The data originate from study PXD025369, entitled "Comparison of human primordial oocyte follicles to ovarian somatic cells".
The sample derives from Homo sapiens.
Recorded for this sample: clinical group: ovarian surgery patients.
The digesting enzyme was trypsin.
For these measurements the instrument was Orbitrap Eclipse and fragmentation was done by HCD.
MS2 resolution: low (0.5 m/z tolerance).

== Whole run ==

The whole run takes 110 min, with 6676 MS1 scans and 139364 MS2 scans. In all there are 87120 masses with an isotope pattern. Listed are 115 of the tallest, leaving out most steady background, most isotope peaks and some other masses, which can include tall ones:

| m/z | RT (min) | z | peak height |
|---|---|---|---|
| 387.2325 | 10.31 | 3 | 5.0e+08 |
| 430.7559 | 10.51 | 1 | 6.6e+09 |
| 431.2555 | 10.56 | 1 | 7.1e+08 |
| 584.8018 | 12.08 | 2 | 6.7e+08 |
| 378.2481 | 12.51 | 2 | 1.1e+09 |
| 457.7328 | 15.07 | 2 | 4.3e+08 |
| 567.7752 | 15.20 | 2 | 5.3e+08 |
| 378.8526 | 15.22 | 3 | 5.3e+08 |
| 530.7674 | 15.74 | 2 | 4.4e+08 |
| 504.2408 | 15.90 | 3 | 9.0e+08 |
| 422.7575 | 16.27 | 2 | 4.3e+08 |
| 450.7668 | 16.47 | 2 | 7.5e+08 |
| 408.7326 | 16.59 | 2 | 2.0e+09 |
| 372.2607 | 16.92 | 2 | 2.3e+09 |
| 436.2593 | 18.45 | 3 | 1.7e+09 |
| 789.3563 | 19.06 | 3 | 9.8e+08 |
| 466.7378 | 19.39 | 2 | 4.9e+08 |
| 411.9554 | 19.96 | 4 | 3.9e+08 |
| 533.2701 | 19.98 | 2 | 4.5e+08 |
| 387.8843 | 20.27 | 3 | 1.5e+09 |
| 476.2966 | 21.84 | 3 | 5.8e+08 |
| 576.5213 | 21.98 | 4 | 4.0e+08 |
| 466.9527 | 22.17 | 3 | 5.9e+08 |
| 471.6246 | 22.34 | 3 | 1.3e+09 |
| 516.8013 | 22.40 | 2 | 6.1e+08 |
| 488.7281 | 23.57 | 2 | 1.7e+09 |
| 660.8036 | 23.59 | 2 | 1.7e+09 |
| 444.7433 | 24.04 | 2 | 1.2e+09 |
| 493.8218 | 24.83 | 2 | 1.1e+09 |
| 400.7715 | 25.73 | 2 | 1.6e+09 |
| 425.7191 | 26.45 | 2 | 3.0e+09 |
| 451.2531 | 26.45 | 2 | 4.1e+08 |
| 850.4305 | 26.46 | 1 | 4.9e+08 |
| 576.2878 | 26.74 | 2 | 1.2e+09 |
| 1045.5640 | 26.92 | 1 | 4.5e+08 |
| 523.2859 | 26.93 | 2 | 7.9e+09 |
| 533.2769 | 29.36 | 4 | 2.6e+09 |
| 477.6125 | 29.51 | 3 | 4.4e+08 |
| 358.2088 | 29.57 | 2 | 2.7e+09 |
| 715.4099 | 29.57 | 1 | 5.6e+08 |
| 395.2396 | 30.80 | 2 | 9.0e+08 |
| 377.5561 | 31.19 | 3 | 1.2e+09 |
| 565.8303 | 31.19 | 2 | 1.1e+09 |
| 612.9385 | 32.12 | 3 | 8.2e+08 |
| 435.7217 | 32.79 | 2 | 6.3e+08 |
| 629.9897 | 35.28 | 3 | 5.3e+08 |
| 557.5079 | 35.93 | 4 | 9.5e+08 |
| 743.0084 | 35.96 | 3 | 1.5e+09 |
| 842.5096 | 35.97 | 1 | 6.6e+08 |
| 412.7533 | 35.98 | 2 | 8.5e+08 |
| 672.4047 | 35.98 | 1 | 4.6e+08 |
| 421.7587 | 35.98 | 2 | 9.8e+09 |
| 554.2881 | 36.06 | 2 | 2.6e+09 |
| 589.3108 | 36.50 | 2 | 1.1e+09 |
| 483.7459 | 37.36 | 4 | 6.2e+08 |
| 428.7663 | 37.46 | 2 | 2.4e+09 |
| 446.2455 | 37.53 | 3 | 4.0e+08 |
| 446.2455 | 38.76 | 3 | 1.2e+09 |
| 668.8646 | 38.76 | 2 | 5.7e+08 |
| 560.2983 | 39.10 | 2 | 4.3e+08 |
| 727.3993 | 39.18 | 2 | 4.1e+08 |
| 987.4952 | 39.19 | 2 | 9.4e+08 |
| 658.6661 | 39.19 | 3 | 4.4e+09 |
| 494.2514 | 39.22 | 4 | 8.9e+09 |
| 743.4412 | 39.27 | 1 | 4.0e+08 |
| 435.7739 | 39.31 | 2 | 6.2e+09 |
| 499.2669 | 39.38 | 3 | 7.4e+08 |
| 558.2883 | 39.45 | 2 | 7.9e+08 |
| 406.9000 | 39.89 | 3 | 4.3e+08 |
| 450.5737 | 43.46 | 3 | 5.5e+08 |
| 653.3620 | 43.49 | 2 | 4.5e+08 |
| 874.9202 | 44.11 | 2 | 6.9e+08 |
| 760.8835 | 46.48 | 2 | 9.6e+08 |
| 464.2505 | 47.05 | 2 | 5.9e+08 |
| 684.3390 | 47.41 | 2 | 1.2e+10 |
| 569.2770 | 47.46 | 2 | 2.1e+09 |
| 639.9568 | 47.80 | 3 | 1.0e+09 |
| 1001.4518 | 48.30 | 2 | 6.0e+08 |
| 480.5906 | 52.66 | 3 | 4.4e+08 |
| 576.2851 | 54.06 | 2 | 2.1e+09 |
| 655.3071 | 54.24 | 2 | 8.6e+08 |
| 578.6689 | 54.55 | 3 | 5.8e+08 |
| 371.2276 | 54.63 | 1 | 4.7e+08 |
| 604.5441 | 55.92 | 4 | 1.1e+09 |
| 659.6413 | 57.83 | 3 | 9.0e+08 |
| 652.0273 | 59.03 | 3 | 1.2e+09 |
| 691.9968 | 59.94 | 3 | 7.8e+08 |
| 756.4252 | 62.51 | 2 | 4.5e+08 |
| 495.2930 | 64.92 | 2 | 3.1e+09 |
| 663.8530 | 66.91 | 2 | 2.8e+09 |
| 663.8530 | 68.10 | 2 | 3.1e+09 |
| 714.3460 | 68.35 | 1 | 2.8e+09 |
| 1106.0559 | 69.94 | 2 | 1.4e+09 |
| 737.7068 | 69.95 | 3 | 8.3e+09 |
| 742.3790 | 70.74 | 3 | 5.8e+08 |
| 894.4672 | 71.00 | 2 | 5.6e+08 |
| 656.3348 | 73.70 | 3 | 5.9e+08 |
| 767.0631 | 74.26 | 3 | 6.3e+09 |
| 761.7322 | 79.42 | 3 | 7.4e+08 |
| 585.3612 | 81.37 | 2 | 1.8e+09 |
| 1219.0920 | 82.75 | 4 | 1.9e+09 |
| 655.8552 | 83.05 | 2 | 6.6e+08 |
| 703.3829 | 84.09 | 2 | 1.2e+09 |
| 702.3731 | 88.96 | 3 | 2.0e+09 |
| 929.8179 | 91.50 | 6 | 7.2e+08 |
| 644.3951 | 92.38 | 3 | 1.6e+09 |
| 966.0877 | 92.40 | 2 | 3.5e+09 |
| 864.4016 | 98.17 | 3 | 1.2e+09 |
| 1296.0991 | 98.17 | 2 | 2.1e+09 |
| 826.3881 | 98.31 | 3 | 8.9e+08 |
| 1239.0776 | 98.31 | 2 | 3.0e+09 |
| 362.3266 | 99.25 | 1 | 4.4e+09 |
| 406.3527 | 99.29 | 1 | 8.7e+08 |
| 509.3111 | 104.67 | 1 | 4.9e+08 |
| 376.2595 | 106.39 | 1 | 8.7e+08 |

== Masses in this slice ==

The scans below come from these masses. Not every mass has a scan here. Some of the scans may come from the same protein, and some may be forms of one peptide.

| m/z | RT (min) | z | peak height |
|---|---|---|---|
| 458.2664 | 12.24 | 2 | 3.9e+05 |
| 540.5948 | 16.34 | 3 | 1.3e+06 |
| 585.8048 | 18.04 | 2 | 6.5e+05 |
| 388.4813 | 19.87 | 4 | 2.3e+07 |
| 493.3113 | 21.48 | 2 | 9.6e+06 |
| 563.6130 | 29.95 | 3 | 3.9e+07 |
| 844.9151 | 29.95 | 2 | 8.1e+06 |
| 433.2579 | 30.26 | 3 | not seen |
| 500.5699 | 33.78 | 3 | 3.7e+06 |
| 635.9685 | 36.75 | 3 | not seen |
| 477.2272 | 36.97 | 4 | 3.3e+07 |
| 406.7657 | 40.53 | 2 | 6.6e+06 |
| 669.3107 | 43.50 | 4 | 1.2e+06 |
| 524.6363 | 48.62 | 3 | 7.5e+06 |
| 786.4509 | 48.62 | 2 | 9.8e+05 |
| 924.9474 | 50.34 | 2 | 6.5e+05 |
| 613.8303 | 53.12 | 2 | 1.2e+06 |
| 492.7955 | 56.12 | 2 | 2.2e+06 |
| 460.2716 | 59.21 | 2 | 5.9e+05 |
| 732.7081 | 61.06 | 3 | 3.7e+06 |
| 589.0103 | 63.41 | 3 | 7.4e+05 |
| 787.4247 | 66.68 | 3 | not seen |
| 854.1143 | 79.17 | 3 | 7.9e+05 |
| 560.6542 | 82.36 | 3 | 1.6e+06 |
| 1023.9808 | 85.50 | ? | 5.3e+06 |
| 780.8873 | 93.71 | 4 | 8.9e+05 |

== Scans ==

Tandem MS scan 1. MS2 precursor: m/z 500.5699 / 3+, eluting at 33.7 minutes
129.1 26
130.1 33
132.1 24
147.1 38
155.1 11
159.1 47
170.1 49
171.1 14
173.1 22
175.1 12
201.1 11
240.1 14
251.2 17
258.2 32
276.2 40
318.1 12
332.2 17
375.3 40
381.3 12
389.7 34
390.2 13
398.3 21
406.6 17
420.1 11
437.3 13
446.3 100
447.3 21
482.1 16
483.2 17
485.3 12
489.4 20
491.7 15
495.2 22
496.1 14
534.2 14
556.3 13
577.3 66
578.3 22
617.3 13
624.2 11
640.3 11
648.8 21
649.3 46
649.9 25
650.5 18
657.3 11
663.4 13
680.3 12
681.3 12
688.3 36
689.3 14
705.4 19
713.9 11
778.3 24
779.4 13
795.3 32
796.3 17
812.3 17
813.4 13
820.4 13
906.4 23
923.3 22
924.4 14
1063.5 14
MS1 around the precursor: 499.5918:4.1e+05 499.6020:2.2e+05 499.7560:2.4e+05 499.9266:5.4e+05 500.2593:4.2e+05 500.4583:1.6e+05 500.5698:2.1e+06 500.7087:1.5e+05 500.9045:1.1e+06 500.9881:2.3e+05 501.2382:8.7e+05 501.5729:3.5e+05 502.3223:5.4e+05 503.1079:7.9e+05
Interpreted peaks: y1-H2O at 129.1; y1-NH3 at 130.1; y1 at 147.1; immonium W at 159.1; y2-H2O at 258.2; y2 at 276.2; y3 at 375.3; b6^2 at 398.3; b3 at 437.3; y4 at 446.3; y4+i at 447.3; y5 at 577.3; y5+i at 578.3; y11^2 at 657.3; b5 at 680.3; y6 at 705.4; b6 at 795.3; b6+i at 796.3; y7 at 820.4; b7 at 923.3; b7+i at 924.4; y9 at 1063.5
Candidates, best first:
#1 WLHNEDQMAVEK [99%]
From: Transaldolase (TALDO1, P37837)

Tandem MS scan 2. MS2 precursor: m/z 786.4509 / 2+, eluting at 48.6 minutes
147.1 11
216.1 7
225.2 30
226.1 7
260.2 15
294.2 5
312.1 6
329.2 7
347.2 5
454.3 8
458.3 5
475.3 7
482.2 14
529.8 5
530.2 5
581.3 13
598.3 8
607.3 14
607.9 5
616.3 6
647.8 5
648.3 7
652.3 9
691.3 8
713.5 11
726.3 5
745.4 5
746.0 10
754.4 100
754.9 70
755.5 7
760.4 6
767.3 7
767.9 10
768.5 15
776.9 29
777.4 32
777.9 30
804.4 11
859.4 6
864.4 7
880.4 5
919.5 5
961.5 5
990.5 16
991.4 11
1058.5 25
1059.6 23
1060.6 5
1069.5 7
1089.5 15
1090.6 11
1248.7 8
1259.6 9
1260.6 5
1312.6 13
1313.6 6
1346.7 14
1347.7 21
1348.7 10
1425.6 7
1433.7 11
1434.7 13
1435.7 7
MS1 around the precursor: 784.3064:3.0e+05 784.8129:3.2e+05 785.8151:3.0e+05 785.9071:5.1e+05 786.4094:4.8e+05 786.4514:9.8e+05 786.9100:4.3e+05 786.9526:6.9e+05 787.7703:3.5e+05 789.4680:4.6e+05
Interpreted peaks: y1 at 147.1; b2-H2O at 225.2; y2 at 260.2; a4 at 475.3; b11^2 at 607.3; y6 at 616.3; y7 at 713.5; b6 at 760.4; p-H2O^2 at 777.4; b7 at 859.4; b9 at 1069.5; b12 at 1312.6; b12+i at 1313.6; b13 at 1425.6
Candidates, best first:
#1 NQM[Oxidation]ITRVPLGSVIK [99%]
From: Amine oxidase [flavin-containing] B (MAOB, P27338)

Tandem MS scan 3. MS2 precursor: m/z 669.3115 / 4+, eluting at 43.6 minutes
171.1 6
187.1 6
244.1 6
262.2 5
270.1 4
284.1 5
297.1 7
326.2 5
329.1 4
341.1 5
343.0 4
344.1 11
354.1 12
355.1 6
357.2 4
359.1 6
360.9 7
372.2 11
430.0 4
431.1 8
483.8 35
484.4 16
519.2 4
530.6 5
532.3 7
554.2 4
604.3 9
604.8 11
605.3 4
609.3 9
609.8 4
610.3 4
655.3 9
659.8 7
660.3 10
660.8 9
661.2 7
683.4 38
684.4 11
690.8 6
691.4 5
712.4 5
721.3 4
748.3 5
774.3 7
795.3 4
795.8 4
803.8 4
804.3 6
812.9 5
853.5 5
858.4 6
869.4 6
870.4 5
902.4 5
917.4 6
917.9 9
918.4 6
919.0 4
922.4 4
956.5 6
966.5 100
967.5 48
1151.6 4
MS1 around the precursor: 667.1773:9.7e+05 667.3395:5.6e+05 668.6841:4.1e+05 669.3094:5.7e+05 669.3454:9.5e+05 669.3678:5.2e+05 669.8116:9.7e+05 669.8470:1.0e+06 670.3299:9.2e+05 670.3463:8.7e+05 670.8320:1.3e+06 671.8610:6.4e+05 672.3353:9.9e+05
Interpreted peaks: a2 at 171.1; y2 at 284.1; b5 at 532.3; y10^2 at 609.3; y5 at 684.4; y11^2 at 690.8; b7 at 774.3; y14^2 at 869.4
Candidates, best first:
#1 PTM[Oxidation]ADELYNQDYPIHSVEDRHK [85%]
From: Glycine amidinotransferase, mitochondrial (GATM, P50440)

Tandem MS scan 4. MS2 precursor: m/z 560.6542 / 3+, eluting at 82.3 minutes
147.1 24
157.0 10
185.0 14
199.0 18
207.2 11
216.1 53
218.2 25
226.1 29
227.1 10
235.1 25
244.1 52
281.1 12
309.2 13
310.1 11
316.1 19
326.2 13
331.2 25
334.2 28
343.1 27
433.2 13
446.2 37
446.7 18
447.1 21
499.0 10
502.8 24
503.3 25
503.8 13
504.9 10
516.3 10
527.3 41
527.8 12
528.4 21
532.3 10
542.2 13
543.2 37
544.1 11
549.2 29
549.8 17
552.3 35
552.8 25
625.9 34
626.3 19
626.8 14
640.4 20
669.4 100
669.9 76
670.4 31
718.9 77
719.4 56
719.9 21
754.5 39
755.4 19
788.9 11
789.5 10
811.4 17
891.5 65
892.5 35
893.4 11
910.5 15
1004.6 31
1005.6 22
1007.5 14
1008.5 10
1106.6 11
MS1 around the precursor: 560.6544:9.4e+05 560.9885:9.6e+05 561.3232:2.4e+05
Interpreted peaks: y1 at 147.1; a2 at 216.1; y2 at 218.2; b2-H2O at 226.1; b2 at 244.1; y3 at 331.2; b3 at 343.1; y8^2 at 446.2; y9^2 at 503.3; y5 at 527.3; y10^2 at 552.3; y11^2 or b11^2 at 625.9; y6 at 640.4; y12^2 at 669.4; y13^2 at 718.9; y7 at 754.5; y7+i at 755.4; b7 at 789.5; y8 at 891.5; y8+i at 892.5; y9 at 1004.6; y9+i at 1005.6
Candidates, best first:
#1 NEVSFVIHNLPVLAK [99%]
From: Selenide, water dikinase 1 (SEPHS1, P49903)

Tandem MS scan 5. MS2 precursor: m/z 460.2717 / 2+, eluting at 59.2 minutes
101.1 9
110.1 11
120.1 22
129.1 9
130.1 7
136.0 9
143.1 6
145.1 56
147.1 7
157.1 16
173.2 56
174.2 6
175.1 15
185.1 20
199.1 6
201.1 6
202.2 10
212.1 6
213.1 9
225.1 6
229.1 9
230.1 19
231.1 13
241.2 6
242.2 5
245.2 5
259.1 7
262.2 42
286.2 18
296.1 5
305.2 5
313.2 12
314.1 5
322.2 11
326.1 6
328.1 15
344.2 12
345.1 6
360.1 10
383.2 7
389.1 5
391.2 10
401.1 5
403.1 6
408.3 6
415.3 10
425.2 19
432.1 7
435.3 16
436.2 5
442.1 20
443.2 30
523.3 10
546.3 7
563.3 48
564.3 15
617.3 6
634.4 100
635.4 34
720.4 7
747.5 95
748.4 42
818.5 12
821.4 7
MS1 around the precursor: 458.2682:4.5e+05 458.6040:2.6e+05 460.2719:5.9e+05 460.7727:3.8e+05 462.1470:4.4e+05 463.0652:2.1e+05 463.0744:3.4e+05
Interpreted peaks: immonium F at 120.1; a2 at 145.1; y1-H2O at 157.1; b2 at 173.2; y1 at 175.1; b3 at 286.2; y2-NH3 at 305.2; y2 at 322.2; y3 at 435.3; y3+i at 436.2; y4-NH3 at 546.3; y4 at 563.3; y4+i at 564.3; y5-NH3 at 617.3; y5 at 634.4; y5+i at 635.4; y6 at 747.5; y6+i at 748.4; y7 at 818.5
Candidates, best first:
#1 TALAQIFR [99%]
From: Intraflagellar transport protein 27 homolog (IFT27, Q9BW83)

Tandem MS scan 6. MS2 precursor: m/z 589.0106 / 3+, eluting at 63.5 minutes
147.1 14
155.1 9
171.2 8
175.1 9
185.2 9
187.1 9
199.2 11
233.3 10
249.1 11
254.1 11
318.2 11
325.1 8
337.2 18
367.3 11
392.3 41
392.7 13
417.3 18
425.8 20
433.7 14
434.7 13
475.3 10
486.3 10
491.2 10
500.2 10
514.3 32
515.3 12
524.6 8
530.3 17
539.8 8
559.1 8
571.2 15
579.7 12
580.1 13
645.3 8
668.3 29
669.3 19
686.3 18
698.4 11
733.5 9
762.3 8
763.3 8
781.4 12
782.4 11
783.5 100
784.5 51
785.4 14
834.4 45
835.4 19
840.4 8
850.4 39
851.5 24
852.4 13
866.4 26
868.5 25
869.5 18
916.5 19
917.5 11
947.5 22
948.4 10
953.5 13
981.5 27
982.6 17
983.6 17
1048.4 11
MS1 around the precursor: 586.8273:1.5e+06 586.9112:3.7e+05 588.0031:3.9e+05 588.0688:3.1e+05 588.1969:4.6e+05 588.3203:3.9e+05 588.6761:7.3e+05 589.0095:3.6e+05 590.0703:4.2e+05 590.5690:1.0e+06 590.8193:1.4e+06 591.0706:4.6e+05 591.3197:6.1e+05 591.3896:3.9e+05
Interpreted peaks: y1 at 147.1; y3 at 318.2; y8^2 at 392.3; y4 at 417.3; b9-H2O^2 at 425.8; a5 at 486.3; b10^2 at 491.2; b5 at 514.3; b5+i at 515.3; y5 at 530.3; b7 at 668.3; y7 at 686.3; b8 at 781.4; y8 at 783.5; y8+i at 784.5; b9-H2O at 850.4; b9-H2O+i at 851.5; b9 at 868.5; b10 at 981.5; b10+i at 982.6; y10 at 983.6
Candidates, best first:
#1 ARSQAPGISLPGVLVGNK at M+1 [99%]
From: Intraflagellar transport protein 27 homolog (IFT27, Q9BW83)

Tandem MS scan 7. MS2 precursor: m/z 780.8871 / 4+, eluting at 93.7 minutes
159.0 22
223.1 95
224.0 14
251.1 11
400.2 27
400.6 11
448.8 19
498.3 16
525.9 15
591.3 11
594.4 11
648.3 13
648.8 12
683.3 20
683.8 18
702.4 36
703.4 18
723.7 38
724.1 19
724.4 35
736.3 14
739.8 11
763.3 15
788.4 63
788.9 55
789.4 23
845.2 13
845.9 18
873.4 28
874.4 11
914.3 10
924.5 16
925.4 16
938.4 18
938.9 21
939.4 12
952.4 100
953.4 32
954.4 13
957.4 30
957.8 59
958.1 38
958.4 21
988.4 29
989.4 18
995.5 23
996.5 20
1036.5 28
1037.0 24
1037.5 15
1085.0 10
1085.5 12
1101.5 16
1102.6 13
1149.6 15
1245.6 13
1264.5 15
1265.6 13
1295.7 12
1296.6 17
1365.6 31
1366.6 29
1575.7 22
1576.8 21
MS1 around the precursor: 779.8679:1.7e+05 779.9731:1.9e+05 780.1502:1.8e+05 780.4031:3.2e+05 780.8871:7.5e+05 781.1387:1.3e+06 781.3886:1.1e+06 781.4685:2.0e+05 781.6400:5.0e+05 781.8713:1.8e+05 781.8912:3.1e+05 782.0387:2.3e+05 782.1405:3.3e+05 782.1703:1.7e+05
Interpreted peaks: immonium W at 159.0; a2 at 223.1; b2 at 251.1; y10^2 at 683.3; y17^3 at 723.7; y5 at 736.3; y11^2 at 739.8; y12^2 at 788.4; y6 at 873.4; y6+i at 874.4; y14^2 at 938.9; b8 at 952.4; b8+i at 953.4; y23^3 at 957.8; y7 at 988.4; y7+i at 989.4; y16^2 at 1036.5; y17^2 at 1085.5; y8 at 1101.5; y8+i at 1102.6; y18-H2O^2 at 1149.6; b11 at 1245.6; y9 at 1264.5; y9+i at 1265.6; y10 at 1365.6; y10+i at 1366.6; y12 at 1575.7; y12+i at 1576.8
Candidates, best first:
#1 SYPFRGPFPPVWNPITYLDHNNFWR [99%]
From: Amine oxidase [flavin-containing] B (MAOB, P27338)

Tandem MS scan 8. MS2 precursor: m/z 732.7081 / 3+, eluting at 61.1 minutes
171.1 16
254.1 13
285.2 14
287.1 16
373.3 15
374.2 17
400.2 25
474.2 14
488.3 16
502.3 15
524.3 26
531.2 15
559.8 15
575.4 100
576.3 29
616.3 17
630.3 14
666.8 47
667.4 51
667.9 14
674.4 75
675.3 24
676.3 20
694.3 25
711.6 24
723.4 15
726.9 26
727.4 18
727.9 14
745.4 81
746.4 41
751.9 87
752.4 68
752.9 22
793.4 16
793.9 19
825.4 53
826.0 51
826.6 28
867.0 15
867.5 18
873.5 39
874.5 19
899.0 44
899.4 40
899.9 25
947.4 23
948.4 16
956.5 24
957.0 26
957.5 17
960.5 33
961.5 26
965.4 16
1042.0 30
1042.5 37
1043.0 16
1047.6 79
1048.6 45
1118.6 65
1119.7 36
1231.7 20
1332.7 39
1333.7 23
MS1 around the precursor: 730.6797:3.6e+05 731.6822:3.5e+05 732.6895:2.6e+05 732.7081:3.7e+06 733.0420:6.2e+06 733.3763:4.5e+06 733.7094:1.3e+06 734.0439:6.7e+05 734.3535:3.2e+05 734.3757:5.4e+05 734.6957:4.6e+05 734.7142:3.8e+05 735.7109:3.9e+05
Interpreted peaks: b2 at 171.1; b3 at 285.2; y7^2 at 373.3; y3 at 374.2; b4 at 400.2; y4 at 488.3; y10^2 at 524.3; y11^2 at 559.8; y5 at 575.4; y5+i at 576.3; y12^2 at 616.3; y13^2 at 667.4; y6 at 674.4; y6+i at 675.3; b6 at 694.3; y14^2 at 723.4; y7-H2O at 727.4; y7 at 745.4; y7+i at 746.4; y15^2 at 751.9; y16^2 at 825.4; y8 at 873.5; y8+i at 874.5; y17^2 at 899.0; y18^2 at 956.5; y9 at 960.5; b9 at 965.4; y20^2 at 1042.5; y10 at 1047.6; y10+i at 1048.6; y11 at 1118.6; y11+i at 1119.7; y12 at 1231.7; y13 at 1332.7; y13+i at 1333.7
Candidates, best first:
#1 LGNDFM[Oxidation]GITLASSQAVSNARK [99%]
From: Glyoxalase domain-containing protein 4 (GLOD4, Q9HC38)

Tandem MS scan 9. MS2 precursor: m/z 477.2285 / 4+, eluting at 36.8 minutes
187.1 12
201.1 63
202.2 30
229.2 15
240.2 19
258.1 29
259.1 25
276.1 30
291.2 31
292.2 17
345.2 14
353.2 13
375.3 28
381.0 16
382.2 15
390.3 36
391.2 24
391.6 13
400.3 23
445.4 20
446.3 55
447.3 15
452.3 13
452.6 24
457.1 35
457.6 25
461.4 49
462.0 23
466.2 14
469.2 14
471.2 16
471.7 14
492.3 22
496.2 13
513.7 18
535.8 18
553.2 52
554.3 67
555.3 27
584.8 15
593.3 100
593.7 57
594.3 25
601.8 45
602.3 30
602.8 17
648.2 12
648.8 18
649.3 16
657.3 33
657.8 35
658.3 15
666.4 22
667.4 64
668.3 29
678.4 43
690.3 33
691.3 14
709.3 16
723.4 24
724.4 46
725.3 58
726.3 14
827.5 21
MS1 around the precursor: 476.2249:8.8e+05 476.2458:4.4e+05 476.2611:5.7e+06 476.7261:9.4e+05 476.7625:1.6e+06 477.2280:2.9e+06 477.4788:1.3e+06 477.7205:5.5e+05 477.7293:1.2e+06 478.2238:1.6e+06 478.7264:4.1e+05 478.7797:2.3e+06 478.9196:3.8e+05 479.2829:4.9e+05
Relative to scan 1, this peptide measures about 406.20 Da heavier. The peaks in common include scan 1's y2, y3 and y4.
Interpreted peaks: y2 at 276.1; y3 at 375.3; y4 at 446.3; y4+i at 447.3; b7^2 at 471.2; b8^2 at 535.8; y5 at 593.3; b9^2 at 593.7; b10^2 at 657.8; b5 at 690.3; b5+i at 691.3; b6 at 827.5
Candidates, best first:
#1 SFRWLHNEDQM[Oxidation]AVEK [99%]
From: Transaldolase (TALDO1, P37837)

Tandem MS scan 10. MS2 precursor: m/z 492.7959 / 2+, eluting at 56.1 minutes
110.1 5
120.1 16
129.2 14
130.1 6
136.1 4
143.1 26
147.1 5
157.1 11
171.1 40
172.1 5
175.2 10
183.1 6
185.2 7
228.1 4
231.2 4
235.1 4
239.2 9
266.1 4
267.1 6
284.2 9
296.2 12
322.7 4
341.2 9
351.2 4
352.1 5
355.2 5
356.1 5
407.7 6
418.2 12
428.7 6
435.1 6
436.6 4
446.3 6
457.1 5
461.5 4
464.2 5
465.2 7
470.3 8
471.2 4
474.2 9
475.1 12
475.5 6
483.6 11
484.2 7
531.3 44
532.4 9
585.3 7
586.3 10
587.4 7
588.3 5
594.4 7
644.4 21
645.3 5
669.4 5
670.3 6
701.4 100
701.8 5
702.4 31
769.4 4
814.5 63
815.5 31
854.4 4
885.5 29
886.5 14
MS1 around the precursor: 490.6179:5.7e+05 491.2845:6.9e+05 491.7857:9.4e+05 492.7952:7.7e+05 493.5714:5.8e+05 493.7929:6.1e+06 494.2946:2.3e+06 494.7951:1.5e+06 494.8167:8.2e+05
Interpreted peaks: a2 at 143.1; y1-H2O at 157.1; b2 at 171.1; y1 at 175.2; b3 at 284.2; y5^2 at 322.7; b4 at 341.2; y6^2 at 351.2; y7^2 at 407.7; y3 at 418.2; p-H2O^2 at 483.6; y4 at 531.3; y4+i at 532.4; y5 at 644.4; y5+i at 645.3; y6 at 701.4; y7 at 814.5; y7+i at 815.5; y8 at 885.5; y8+i at 886.5
Candidates, best first:
#1 VALGILNER [99%]
From: PWWP domain-containing DNA repair factor 3B (PWWP3B, Q5H9M0)

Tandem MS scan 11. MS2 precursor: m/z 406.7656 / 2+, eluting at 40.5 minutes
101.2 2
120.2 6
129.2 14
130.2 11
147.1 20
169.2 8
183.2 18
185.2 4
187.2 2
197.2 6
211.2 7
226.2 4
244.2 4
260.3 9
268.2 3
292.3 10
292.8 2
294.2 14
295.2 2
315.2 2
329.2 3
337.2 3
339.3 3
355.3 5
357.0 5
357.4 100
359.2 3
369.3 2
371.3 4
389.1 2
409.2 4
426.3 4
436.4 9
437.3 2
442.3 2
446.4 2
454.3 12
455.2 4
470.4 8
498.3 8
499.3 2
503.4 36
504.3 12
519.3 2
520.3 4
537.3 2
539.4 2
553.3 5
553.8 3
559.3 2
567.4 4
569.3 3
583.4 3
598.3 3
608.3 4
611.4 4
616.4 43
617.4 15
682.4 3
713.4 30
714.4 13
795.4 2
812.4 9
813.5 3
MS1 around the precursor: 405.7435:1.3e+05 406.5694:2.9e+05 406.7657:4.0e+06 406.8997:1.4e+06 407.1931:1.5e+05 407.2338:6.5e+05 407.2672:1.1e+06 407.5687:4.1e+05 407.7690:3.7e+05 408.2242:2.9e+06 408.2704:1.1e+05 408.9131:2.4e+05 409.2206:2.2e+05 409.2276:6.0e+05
Relative to scan 2, this peptide measures about 759.37 Da lighter. Shared peaks include that scan's y1, y2, y6 and y7. Shifted by that mass: that scan's b12 to 553.3 (b6 here).
Interpreted peaks: y1-H2O at 129.2; y1 at 147.1; a2 at 169.2; b2 at 197.2; y2 at 260.3; b3-H2O at 292.3; a4 at 339.3; y7^2 at 357.4; a5 at 426.3; b5-H2O at 436.4; b5-H2O+i at 437.3; y4 at 446.4; b5 at 454.3; b5+i at 455.2; y5 at 503.4; y5+i at 504.3; b6 at 553.3; y6-H2O at 598.3; y6 at 616.4; y6+i at 617.4; y7 at 713.4; y7+i at 714.4
Candidates, best first:
#1 VPLGSVIK [99%]
From: Amine oxidase [flavin-containing] B (MAOB, P27338)

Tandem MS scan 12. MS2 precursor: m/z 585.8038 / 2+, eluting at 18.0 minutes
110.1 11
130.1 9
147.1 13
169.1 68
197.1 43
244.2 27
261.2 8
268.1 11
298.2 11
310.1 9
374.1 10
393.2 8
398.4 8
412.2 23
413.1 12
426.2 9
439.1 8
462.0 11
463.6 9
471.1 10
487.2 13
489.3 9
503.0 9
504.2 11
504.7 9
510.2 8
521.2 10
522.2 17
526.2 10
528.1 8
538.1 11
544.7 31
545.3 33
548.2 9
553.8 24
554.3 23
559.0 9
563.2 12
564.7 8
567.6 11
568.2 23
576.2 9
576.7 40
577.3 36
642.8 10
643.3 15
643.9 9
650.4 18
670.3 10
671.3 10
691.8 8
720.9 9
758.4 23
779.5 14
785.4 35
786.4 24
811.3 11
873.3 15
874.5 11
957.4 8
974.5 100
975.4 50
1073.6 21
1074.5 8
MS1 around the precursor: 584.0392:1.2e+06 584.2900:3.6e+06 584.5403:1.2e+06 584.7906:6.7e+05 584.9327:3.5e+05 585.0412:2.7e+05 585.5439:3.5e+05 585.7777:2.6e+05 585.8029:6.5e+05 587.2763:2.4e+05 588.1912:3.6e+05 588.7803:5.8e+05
Interpreted peaks: y1-NH3 at 130.1; y1 at 147.1; a2 at 169.1; b2 at 197.1; y2 at 244.2; b3 at 298.2; y4 at 412.2; p-H2O^2 at 576.7; b7-H2O at 670.3; y7 at 671.3; y8 at 758.4; y9 at 873.3; y10-NH3 at 957.4; y10 at 974.5; y10+i at 975.4; y11 at 1073.6; y11+i at 1074.5
Candidates, best first:
#1 PVTDSTSAPAPK [99%]
From: Intersectin-1 (ITSN1, Q15811)

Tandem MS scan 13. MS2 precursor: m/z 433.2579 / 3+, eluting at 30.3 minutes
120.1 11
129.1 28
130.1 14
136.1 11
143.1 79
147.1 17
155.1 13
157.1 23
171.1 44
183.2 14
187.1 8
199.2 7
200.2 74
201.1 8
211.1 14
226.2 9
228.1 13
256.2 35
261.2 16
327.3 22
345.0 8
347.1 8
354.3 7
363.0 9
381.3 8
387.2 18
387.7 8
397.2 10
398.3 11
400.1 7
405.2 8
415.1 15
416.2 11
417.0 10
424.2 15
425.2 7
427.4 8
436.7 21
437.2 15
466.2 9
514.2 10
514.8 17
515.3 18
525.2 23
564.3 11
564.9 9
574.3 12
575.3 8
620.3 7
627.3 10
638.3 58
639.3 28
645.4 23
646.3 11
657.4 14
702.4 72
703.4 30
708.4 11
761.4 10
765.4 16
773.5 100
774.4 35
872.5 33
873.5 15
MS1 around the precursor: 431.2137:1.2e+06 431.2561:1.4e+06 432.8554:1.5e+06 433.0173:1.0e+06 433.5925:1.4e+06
Interpreted peaks: y1-H2O at 129.1; a2 at 143.1; y1 at 147.1; b2 at 171.1; b4 or b8^2 at 327.3; y8^2 at 387.2; p-H2O^3 at 427.4; y9^2 at 436.7; y11^2 at 515.3; b6 at 525.2; y12^2 at 564.3; y6 at 645.4; y6+i at 646.3; y7 at 702.4; y7+i at 703.4; y8 at 773.5; y8+i at 774.4; y9 at 872.5; y9+i at 873.5
Candidates, best first:
#1 AVVGVVAGGGRIDK [99%]
From: Large ribosomal subunit protein uL2 (RPL8, P62917)

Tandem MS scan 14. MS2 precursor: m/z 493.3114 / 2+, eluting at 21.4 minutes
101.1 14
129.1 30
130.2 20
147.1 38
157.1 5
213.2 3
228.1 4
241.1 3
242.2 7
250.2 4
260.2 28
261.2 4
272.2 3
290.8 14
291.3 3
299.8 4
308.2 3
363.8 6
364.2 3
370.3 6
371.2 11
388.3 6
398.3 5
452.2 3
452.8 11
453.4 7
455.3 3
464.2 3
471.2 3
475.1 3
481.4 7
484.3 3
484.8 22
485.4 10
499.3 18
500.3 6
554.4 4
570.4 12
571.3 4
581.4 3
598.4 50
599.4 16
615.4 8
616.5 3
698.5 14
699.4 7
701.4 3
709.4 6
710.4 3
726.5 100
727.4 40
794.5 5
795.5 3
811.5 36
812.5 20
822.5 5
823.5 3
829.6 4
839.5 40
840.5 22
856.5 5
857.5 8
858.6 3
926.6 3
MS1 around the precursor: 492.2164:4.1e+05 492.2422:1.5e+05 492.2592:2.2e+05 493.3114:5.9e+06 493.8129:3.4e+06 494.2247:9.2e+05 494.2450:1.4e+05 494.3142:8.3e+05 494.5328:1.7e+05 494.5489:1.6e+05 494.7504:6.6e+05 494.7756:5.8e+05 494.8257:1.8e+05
Interpreted peaks: a1 at 129.1; y1 at 147.1; y2-H2O at 242.2; y2 at 260.2; y3-NH3 at 371.2; y3 at 388.3; b3 at 398.3; b4-H2O at 481.4; b4 at 499.3; b4+i at 500.3; y5-H2O or a5 at 570.4; b5-NH3 at 581.4; b5 at 598.4; b5+i at 599.4; a6 at 698.5; y6 at 701.4; b6-NH3 at 709.4; b6-NH3+i at 710.4; b6 at 726.5; b6+i at 727.4; a7 or y7-H2O at 811.5; b7-NH3 at 822.5; b7-NH3+i at 823.5; y7 at 829.6; b7 at 839.5; b7+i at 840.5
Candidates, best first:
#1 RQLTVQLK [99%]
From: KN motif and ankyrin repeat domain-containing protein 2 (KANK2, Q63ZY3)

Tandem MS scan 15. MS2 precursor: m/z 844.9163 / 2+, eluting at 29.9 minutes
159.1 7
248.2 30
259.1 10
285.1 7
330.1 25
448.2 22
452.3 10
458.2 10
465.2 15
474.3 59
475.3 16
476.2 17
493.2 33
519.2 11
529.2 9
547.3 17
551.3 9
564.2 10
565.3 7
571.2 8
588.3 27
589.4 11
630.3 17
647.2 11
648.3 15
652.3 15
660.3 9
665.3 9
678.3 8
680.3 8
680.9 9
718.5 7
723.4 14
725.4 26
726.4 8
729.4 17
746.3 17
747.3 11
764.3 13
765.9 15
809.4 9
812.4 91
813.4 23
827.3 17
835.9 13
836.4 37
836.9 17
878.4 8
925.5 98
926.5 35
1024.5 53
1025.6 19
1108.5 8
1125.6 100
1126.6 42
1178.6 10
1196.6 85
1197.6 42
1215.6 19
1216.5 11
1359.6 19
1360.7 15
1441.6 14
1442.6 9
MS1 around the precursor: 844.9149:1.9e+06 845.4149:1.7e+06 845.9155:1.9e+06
Interpreted peaks: b2 at 159.1; y2 at 248.2; b4 at 330.1; a5 at 465.2; y4 at 474.3; b5-NH3 at 476.2; b5 at 493.2; b6-NH3 at 547.3; b11^2 at 551.3; b6 at 564.2; y5-NH3 at 571.2; y5 at 588.3; y5+i at 589.4; b7-H2O at 647.2; b7-NH3 at 648.3; b7 at 665.3; y12^2 at 680.3; y6 at 725.4; y6+i at 726.4; b8-H2O at 746.3; b8 at 764.3; y14^2 at 765.9; y15^2 at 809.4; y7 at 812.4; y7+i at 813.4; p-H2O^2 at 836.4; y8 at 925.5; y8+i at 926.5; y9 at 1024.5; y9+i at 1025.6; y10-NH3 at 1108.5; y10 at 1125.6; y10+i at 1126.6; y11-H2O at 1178.6; y11 at 1196.6; y11+i at 1197.6; b12 at 1215.6; b12+i at 1216.5; y12 at 1359.6; y12+i at 1360.7; b14 at 1441.6; b14+i at 1442.6
Candidates, best first:
#1 ASGNYATVISHNPETK [99%]
From: Large ribosomal subunit protein uL2 (RPL8, P62917)

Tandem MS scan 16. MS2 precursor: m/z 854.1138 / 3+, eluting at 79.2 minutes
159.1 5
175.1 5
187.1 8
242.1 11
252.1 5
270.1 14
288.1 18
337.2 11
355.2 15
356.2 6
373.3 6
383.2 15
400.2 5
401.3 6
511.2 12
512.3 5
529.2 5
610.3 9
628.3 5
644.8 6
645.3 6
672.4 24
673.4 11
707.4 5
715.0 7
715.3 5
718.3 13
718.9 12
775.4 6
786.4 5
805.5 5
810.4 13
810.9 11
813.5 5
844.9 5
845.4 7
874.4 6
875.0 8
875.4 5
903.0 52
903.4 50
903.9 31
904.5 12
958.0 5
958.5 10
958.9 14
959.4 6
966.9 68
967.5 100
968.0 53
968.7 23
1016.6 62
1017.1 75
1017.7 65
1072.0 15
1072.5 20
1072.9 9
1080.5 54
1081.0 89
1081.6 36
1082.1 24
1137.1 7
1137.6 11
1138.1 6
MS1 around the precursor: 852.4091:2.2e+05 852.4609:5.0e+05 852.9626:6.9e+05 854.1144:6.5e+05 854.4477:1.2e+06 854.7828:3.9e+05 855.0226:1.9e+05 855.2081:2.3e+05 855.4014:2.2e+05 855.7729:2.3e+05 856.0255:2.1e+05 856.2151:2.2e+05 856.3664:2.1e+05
Interpreted peaks: a2 at 159.1; y1 at 175.1; b2 at 187.1; b3-H2O at 270.1; b3 at 288.1; b4-H2O at 383.2; b4 at 401.3; b5-H2O or y14-H2O^3 at 511.2; b5 at 529.2; b6-H2O at 610.3; b6 at 628.3; y12^2 at 644.8; y7 at 672.4; y7+i at 673.4; y13^2 at 718.3; y15^2 at 810.4; b8 at 813.5; y16^2 at 874.4; y17^2 at 903.0; y18-H2O^2 at 958.0; y18^2 at 967.5; y19^2 at 1016.6; y20^2 at 1081.0; y21^2 at 1137.6
Candidates, best first:
#1 EGTIQVQGQALFFREALPGSGQAR [99%]
From: Putative protein-lysine deacylase ABHD14B (ABHD14B, Q96IU4)

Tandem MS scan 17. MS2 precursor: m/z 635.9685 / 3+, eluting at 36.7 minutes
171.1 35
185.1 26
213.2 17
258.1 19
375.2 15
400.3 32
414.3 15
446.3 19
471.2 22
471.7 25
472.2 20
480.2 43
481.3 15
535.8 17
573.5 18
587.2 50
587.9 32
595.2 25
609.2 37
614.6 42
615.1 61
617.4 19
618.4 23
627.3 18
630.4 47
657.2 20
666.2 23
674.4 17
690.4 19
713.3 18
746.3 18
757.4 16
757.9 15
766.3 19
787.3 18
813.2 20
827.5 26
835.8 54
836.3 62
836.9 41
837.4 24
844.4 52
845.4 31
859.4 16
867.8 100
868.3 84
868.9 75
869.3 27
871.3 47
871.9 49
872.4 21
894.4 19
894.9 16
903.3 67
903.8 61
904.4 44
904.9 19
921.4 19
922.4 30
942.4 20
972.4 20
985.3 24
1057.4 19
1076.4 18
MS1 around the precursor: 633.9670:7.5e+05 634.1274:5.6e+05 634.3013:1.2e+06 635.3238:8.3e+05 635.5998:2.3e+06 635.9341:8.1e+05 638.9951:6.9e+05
The same neutral mass as scan 9, at another charge and at about the same time. Recurring here: scan 9's b5, b6, b7^2, b8^2, y3 and y4.
Interpreted peaks: y2-H2O at 258.1; y3 at 375.2; b6^2 at 414.3; y4 at 446.3; b7^2 at 471.2; b8^2 at 535.8; y10^2 at 609.2; p-H2O^3 at 630.4; b5 at 690.4; b12-H2O^2 at 757.4; b12^2 at 766.3; b6 at 827.5; y7 or y13^2 at 836.3
Candidates, best first:
#1 SFRWLHNEDQM[Oxidation]AVEK [99%]
From: Transaldolase (TALDO1, P37837)

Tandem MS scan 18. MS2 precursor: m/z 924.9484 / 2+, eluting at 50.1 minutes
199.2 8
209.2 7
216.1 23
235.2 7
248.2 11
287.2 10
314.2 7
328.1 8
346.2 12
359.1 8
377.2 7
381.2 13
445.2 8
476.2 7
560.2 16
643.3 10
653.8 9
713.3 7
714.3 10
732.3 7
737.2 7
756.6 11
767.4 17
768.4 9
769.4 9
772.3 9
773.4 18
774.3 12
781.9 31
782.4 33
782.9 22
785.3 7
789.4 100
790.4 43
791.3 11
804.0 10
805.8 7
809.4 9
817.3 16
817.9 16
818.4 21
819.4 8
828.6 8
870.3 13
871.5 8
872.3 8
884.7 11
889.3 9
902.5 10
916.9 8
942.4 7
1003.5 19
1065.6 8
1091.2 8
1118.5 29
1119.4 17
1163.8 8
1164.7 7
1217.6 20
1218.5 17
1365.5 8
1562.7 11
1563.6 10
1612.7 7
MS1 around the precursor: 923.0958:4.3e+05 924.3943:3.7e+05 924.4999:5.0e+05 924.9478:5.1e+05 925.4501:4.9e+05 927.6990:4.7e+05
Interpreted peaks: b2-NH3 at 199.2; b2 at 216.1; y2 at 248.2; b3 at 287.2; y3-H2O at 359.1; y3 at 377.2; y4 at 476.2; b7-H2O at 713.3; b7-NH3 at 714.3; y7-NH3 at 772.3; y14^2 at 781.9; y7 at 789.4; y7+i at 790.4; y15^2 at 817.3; a8 at 818.4; y8 at 902.5; y9 at 1003.5; y10 at 1118.5; y10+i at 1119.4; y11 at 1217.6; y11+i at 1218.5; y14 at 1562.7; y14+i at 1563.6
Candidates, best first:
#1 SQAPTM[Oxidation]VDTIPSEVETK [99%]
From: PWWP domain-containing DNA repair factor 3B (PWWP3B, Q5H9M0)

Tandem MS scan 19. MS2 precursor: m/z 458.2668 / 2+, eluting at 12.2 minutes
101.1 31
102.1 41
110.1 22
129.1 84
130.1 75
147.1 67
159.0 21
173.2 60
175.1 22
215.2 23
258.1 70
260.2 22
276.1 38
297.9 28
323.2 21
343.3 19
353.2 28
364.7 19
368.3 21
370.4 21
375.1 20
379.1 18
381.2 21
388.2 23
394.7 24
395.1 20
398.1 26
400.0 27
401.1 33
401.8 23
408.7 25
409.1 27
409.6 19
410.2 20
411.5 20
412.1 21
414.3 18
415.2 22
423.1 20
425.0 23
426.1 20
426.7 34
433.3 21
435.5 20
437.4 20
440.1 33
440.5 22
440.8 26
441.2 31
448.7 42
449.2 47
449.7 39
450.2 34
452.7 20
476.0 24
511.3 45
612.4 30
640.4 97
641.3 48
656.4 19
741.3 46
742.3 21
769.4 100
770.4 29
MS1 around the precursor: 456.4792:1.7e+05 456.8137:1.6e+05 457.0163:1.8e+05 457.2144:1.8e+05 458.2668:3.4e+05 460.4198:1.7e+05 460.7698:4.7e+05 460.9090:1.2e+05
Interpreted peaks: a1 at 101.1; y1-H2O at 129.1; y1 at 147.1; y2 at 276.1; b3-NH3 at 381.2; y3-NH3 at 388.2; p-H2O^2 at 449.2; b4 at 511.3; b5 at 640.4; b5+i at 641.3; b6 at 769.4; b6+i at 770.4
Candidates, best first:
#1 QRLIEEK [60%]
#2 QRLLEEK [30%]
I/L variants: identical fragment masses.
From: ATP-dependent RNA helicase DDX50 (DDX50, Q9BQ39) (or a close relative)

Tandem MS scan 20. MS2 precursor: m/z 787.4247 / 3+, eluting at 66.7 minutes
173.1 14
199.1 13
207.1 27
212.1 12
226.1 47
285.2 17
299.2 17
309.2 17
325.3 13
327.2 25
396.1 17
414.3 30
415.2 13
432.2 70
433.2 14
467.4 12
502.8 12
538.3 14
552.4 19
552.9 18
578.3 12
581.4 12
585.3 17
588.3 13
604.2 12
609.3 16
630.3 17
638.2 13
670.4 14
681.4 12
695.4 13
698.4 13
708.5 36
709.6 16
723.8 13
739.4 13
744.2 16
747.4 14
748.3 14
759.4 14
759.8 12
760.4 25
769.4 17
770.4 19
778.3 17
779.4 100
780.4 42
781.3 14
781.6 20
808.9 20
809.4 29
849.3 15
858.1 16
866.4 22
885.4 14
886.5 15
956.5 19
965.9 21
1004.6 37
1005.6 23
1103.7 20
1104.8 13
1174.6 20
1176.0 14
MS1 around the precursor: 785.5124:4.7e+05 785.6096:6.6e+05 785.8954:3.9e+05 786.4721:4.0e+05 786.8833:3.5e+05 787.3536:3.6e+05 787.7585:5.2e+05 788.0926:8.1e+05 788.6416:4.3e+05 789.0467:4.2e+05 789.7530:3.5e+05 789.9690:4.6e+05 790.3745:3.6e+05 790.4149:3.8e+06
Interpreted peaks: y2 at 207.1; a2 at 226.1; y5 at 432.2; y5+i at 433.2; b9^2 at 502.8; b10^2 at 552.4; a5 at 581.4; b5 at 609.3; y7 at 630.3; b6 at 708.5; b6+i at 709.6; b14^2 at 759.4; b7 at 779.4; b7+i at 780.4; b15^2 at 809.4; b16^2 at 866.4; b9 at 1004.6; b9+i at 1005.6; b10 at 1103.7; b10+i at 1104.8
Candidates, best first:
#1 PRIIEVAPQVATQNVNPTPGATS [99%]
From: Selenide, water dikinase 1 (SEPHS1, P49903)

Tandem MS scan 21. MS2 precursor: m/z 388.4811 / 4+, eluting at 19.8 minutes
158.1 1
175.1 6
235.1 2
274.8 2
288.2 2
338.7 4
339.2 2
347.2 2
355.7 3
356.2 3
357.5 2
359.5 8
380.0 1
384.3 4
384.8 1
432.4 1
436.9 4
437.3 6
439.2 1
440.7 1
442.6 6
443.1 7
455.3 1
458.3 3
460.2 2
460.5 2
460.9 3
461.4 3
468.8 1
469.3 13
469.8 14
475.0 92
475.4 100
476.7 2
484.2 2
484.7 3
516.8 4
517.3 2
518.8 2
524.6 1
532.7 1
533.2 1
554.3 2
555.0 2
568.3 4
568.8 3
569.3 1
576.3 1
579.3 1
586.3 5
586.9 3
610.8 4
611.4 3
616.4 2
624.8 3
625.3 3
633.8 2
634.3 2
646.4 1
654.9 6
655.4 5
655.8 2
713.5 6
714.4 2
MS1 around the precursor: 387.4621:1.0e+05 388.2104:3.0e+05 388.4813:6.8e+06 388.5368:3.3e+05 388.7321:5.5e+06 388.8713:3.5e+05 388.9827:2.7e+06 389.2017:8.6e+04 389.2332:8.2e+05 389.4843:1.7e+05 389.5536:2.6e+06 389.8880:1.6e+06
Interpreted peaks: y1 at 175.1; y3 or b9-H2O^3 at 359.5; y4 at 458.3; y12-H2O^3 at 469.3; y12^3 at 475.0; y9^2 at 516.8; y6 at 616.4; y7 at 713.5; y7+i at 714.4
Candidates, best first:
#1 KPHRYRPGTVALR [90%]

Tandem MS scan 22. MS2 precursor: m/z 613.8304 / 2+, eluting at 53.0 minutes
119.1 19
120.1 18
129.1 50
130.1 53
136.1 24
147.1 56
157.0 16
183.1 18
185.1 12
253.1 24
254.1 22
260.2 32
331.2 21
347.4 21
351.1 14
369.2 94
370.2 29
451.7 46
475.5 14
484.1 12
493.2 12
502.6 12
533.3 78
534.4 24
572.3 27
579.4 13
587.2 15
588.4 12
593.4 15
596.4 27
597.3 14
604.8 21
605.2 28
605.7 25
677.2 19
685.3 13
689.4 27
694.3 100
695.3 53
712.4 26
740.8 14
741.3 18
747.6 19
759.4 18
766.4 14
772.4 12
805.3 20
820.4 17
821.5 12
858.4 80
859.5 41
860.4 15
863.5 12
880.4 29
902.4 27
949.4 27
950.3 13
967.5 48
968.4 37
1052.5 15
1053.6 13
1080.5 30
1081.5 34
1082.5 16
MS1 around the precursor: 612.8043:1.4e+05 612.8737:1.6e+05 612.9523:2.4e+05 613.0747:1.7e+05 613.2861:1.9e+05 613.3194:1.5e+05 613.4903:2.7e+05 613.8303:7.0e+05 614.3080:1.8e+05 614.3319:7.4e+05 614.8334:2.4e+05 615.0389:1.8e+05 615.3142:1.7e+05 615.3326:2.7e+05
Interpreted peaks: a1 at 129.1; y1-NH3 at 130.1; y1 at 147.1; b2 at 254.1; y2 at 260.2; b3-H2O at 351.1; b3 at 369.2; b3+i at 370.2; y4 at 533.3; y4+i at 534.4; b5 at 579.4; p-H2O^2 at 604.8; b6-NH3 at 677.2; b6 at 694.3; b6+i at 695.3; y7 at 858.4; y7+i at 859.5; b7 at 880.4; b8-H2O at 949.4; b8-H2O+i at 950.3; b8 at 967.5; b8+i at 968.4; y9-H2O or a9 at 1052.5; b9 at 1080.5
Candidates, best first:
#1 RPDPIDWSLK [99%]
From: Glycine amidinotransferase, mitochondrial (GATM, P50440)

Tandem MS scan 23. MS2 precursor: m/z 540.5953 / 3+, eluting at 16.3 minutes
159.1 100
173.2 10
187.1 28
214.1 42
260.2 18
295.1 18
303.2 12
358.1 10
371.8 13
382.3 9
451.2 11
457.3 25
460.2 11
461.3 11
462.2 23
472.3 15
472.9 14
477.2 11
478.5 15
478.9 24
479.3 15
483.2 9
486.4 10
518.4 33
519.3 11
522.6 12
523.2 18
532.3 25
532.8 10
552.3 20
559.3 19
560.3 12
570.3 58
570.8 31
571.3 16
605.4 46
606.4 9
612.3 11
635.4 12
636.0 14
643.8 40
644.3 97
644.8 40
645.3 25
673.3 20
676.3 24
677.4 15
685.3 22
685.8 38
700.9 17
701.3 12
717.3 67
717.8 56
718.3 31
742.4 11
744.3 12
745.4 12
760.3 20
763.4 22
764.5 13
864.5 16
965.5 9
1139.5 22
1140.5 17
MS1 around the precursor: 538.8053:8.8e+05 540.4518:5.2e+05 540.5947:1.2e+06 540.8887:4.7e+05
Interpreted peaks: a2 at 159.1; b2 at 187.1; y2 at 303.2; y8^2 at 382.3; y4 at 461.3; b9^2 at 472.9; y14^3 at 478.9; y10^2 at 483.2; y5 at 518.4; y5+i at 519.3; y12^2 at 570.3; y6 at 605.4; y6+i at 606.4; y13^2 at 643.8; y7 at 676.3; y14^2 at 717.3; y8 at 763.4; y8+i at 764.5; y9 at 864.5; y10 at 965.5; y12 at 1139.5; y12+i at 1140.5
Candidates, best first:
#1 SVFM[Oxidation]SSTTSASGTGRK [99%]
From: E3 UFM1-protein ligase 1 (UFL1, O94874)

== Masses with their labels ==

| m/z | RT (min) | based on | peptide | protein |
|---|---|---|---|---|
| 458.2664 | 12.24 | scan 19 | QRLIEEK (I or L uncertain) | DDX50 (or a close relative) |
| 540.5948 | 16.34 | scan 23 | SVFM[Oxidation]SSTTSASGTGRK | UFL1 |
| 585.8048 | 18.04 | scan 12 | PVTDSTSAPAPK | ITSN1 |
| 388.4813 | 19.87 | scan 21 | KPHRYRPGTVALR | - |
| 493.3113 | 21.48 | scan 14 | RQLTVQLK | KANK2 |
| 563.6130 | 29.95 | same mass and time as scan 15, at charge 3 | ASGNYATVISHNPETK | RPL8 |
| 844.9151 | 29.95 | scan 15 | ASGNYATVISHNPETK | RPL8 |
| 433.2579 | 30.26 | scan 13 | AVVGVVAGGGRIDK | RPL8 |
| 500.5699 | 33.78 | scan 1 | WLHNEDQMAVEK | TALDO1 |
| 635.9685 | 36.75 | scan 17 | SFRWLHNEDQM[Oxidation]AVEK | TALDO1 |
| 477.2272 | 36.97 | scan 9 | SFRWLHNEDQM[Oxidation]AVEK | TALDO1 |
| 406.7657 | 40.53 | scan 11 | VPLGSVIK | MAOB |
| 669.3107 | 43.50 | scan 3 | PTM[Oxidation]ADELYNQDYPIHSVEDRHK | GATM |
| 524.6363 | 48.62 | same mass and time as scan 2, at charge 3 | NQM[Oxidation]ITRVPLGSVIK | MAOB |
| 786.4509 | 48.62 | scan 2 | NQM[Oxidation]ITRVPLGSVIK | MAOB |
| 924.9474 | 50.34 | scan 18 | SQAPTM[Oxidation]VDTIPSEVETK | PWWP3B |
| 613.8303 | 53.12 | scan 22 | RPDPIDWSLK | GATM |
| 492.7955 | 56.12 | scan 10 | VALGILNER | PWWP3B |
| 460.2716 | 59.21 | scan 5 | TALAQIFR | IFT27 |
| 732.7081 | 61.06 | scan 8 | LGNDFM[Oxidation]GITLASSQAVSNARK | GLOD4 |
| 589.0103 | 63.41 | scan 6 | ARSQAPGISLPGVLVGNK at M+1 | IFT27 |
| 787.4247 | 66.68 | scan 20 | PRIIEVAPQVATQNVNPTPGATS | SEPHS1 |
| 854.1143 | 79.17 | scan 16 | EGTIQVQGQALFFREALPGSGQAR | ABHD14B |
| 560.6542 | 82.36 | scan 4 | NEVSFVIHNLPVLAK | SEPHS1 |
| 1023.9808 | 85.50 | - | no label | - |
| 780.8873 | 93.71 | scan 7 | SYPFRGPFPPVWNPITYLDHNNFWR | MAOB |

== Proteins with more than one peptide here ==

- Scans 1, 9 and 17: 2 peptides of Transaldolase (TALDO1, P37837). These scans cover residues 293-307 of its 337 residues.
- Scans 2, 7 and 11: 3 peptides of Amine oxidase [flavin-containing] B (MAOB, P27338). These scans cover residues 96-120 and 283-296 of its 520 residues.
- Scans 3 and 22: 2 peptides of Glycine amidinotransferase, mitochondrial (GATM, P50440). These scans cover residues 143-152 and 216-237 of its 423 residues.
- Scans 4 and 20: 2 peptides of Selenide, water dikinase 1 (SEPHS1, P49903). These scans cover residues 284-298 and 370-392 of its 392 residues.
- Scans 5 and 6: 2 peptides of Intraflagellar transport protein 27 homolog (IFT27, Q9BW83). These scans cover residues 19-26 and 107-124 of its 186 residues.
- Scans 10 and 18: 2 peptides of PWWP domain-containing DNA repair factor 3B (PWWP3B, Q5H9M0). These scans cover residues 92-100 and 169-185 of its 696 residues.
- Scans 13 and 15: 2 peptides of Large ribosomal subunit protein uL2 (RPL8, P62917). These scans cover residues 129-144 and 164-177 of its 257 residues.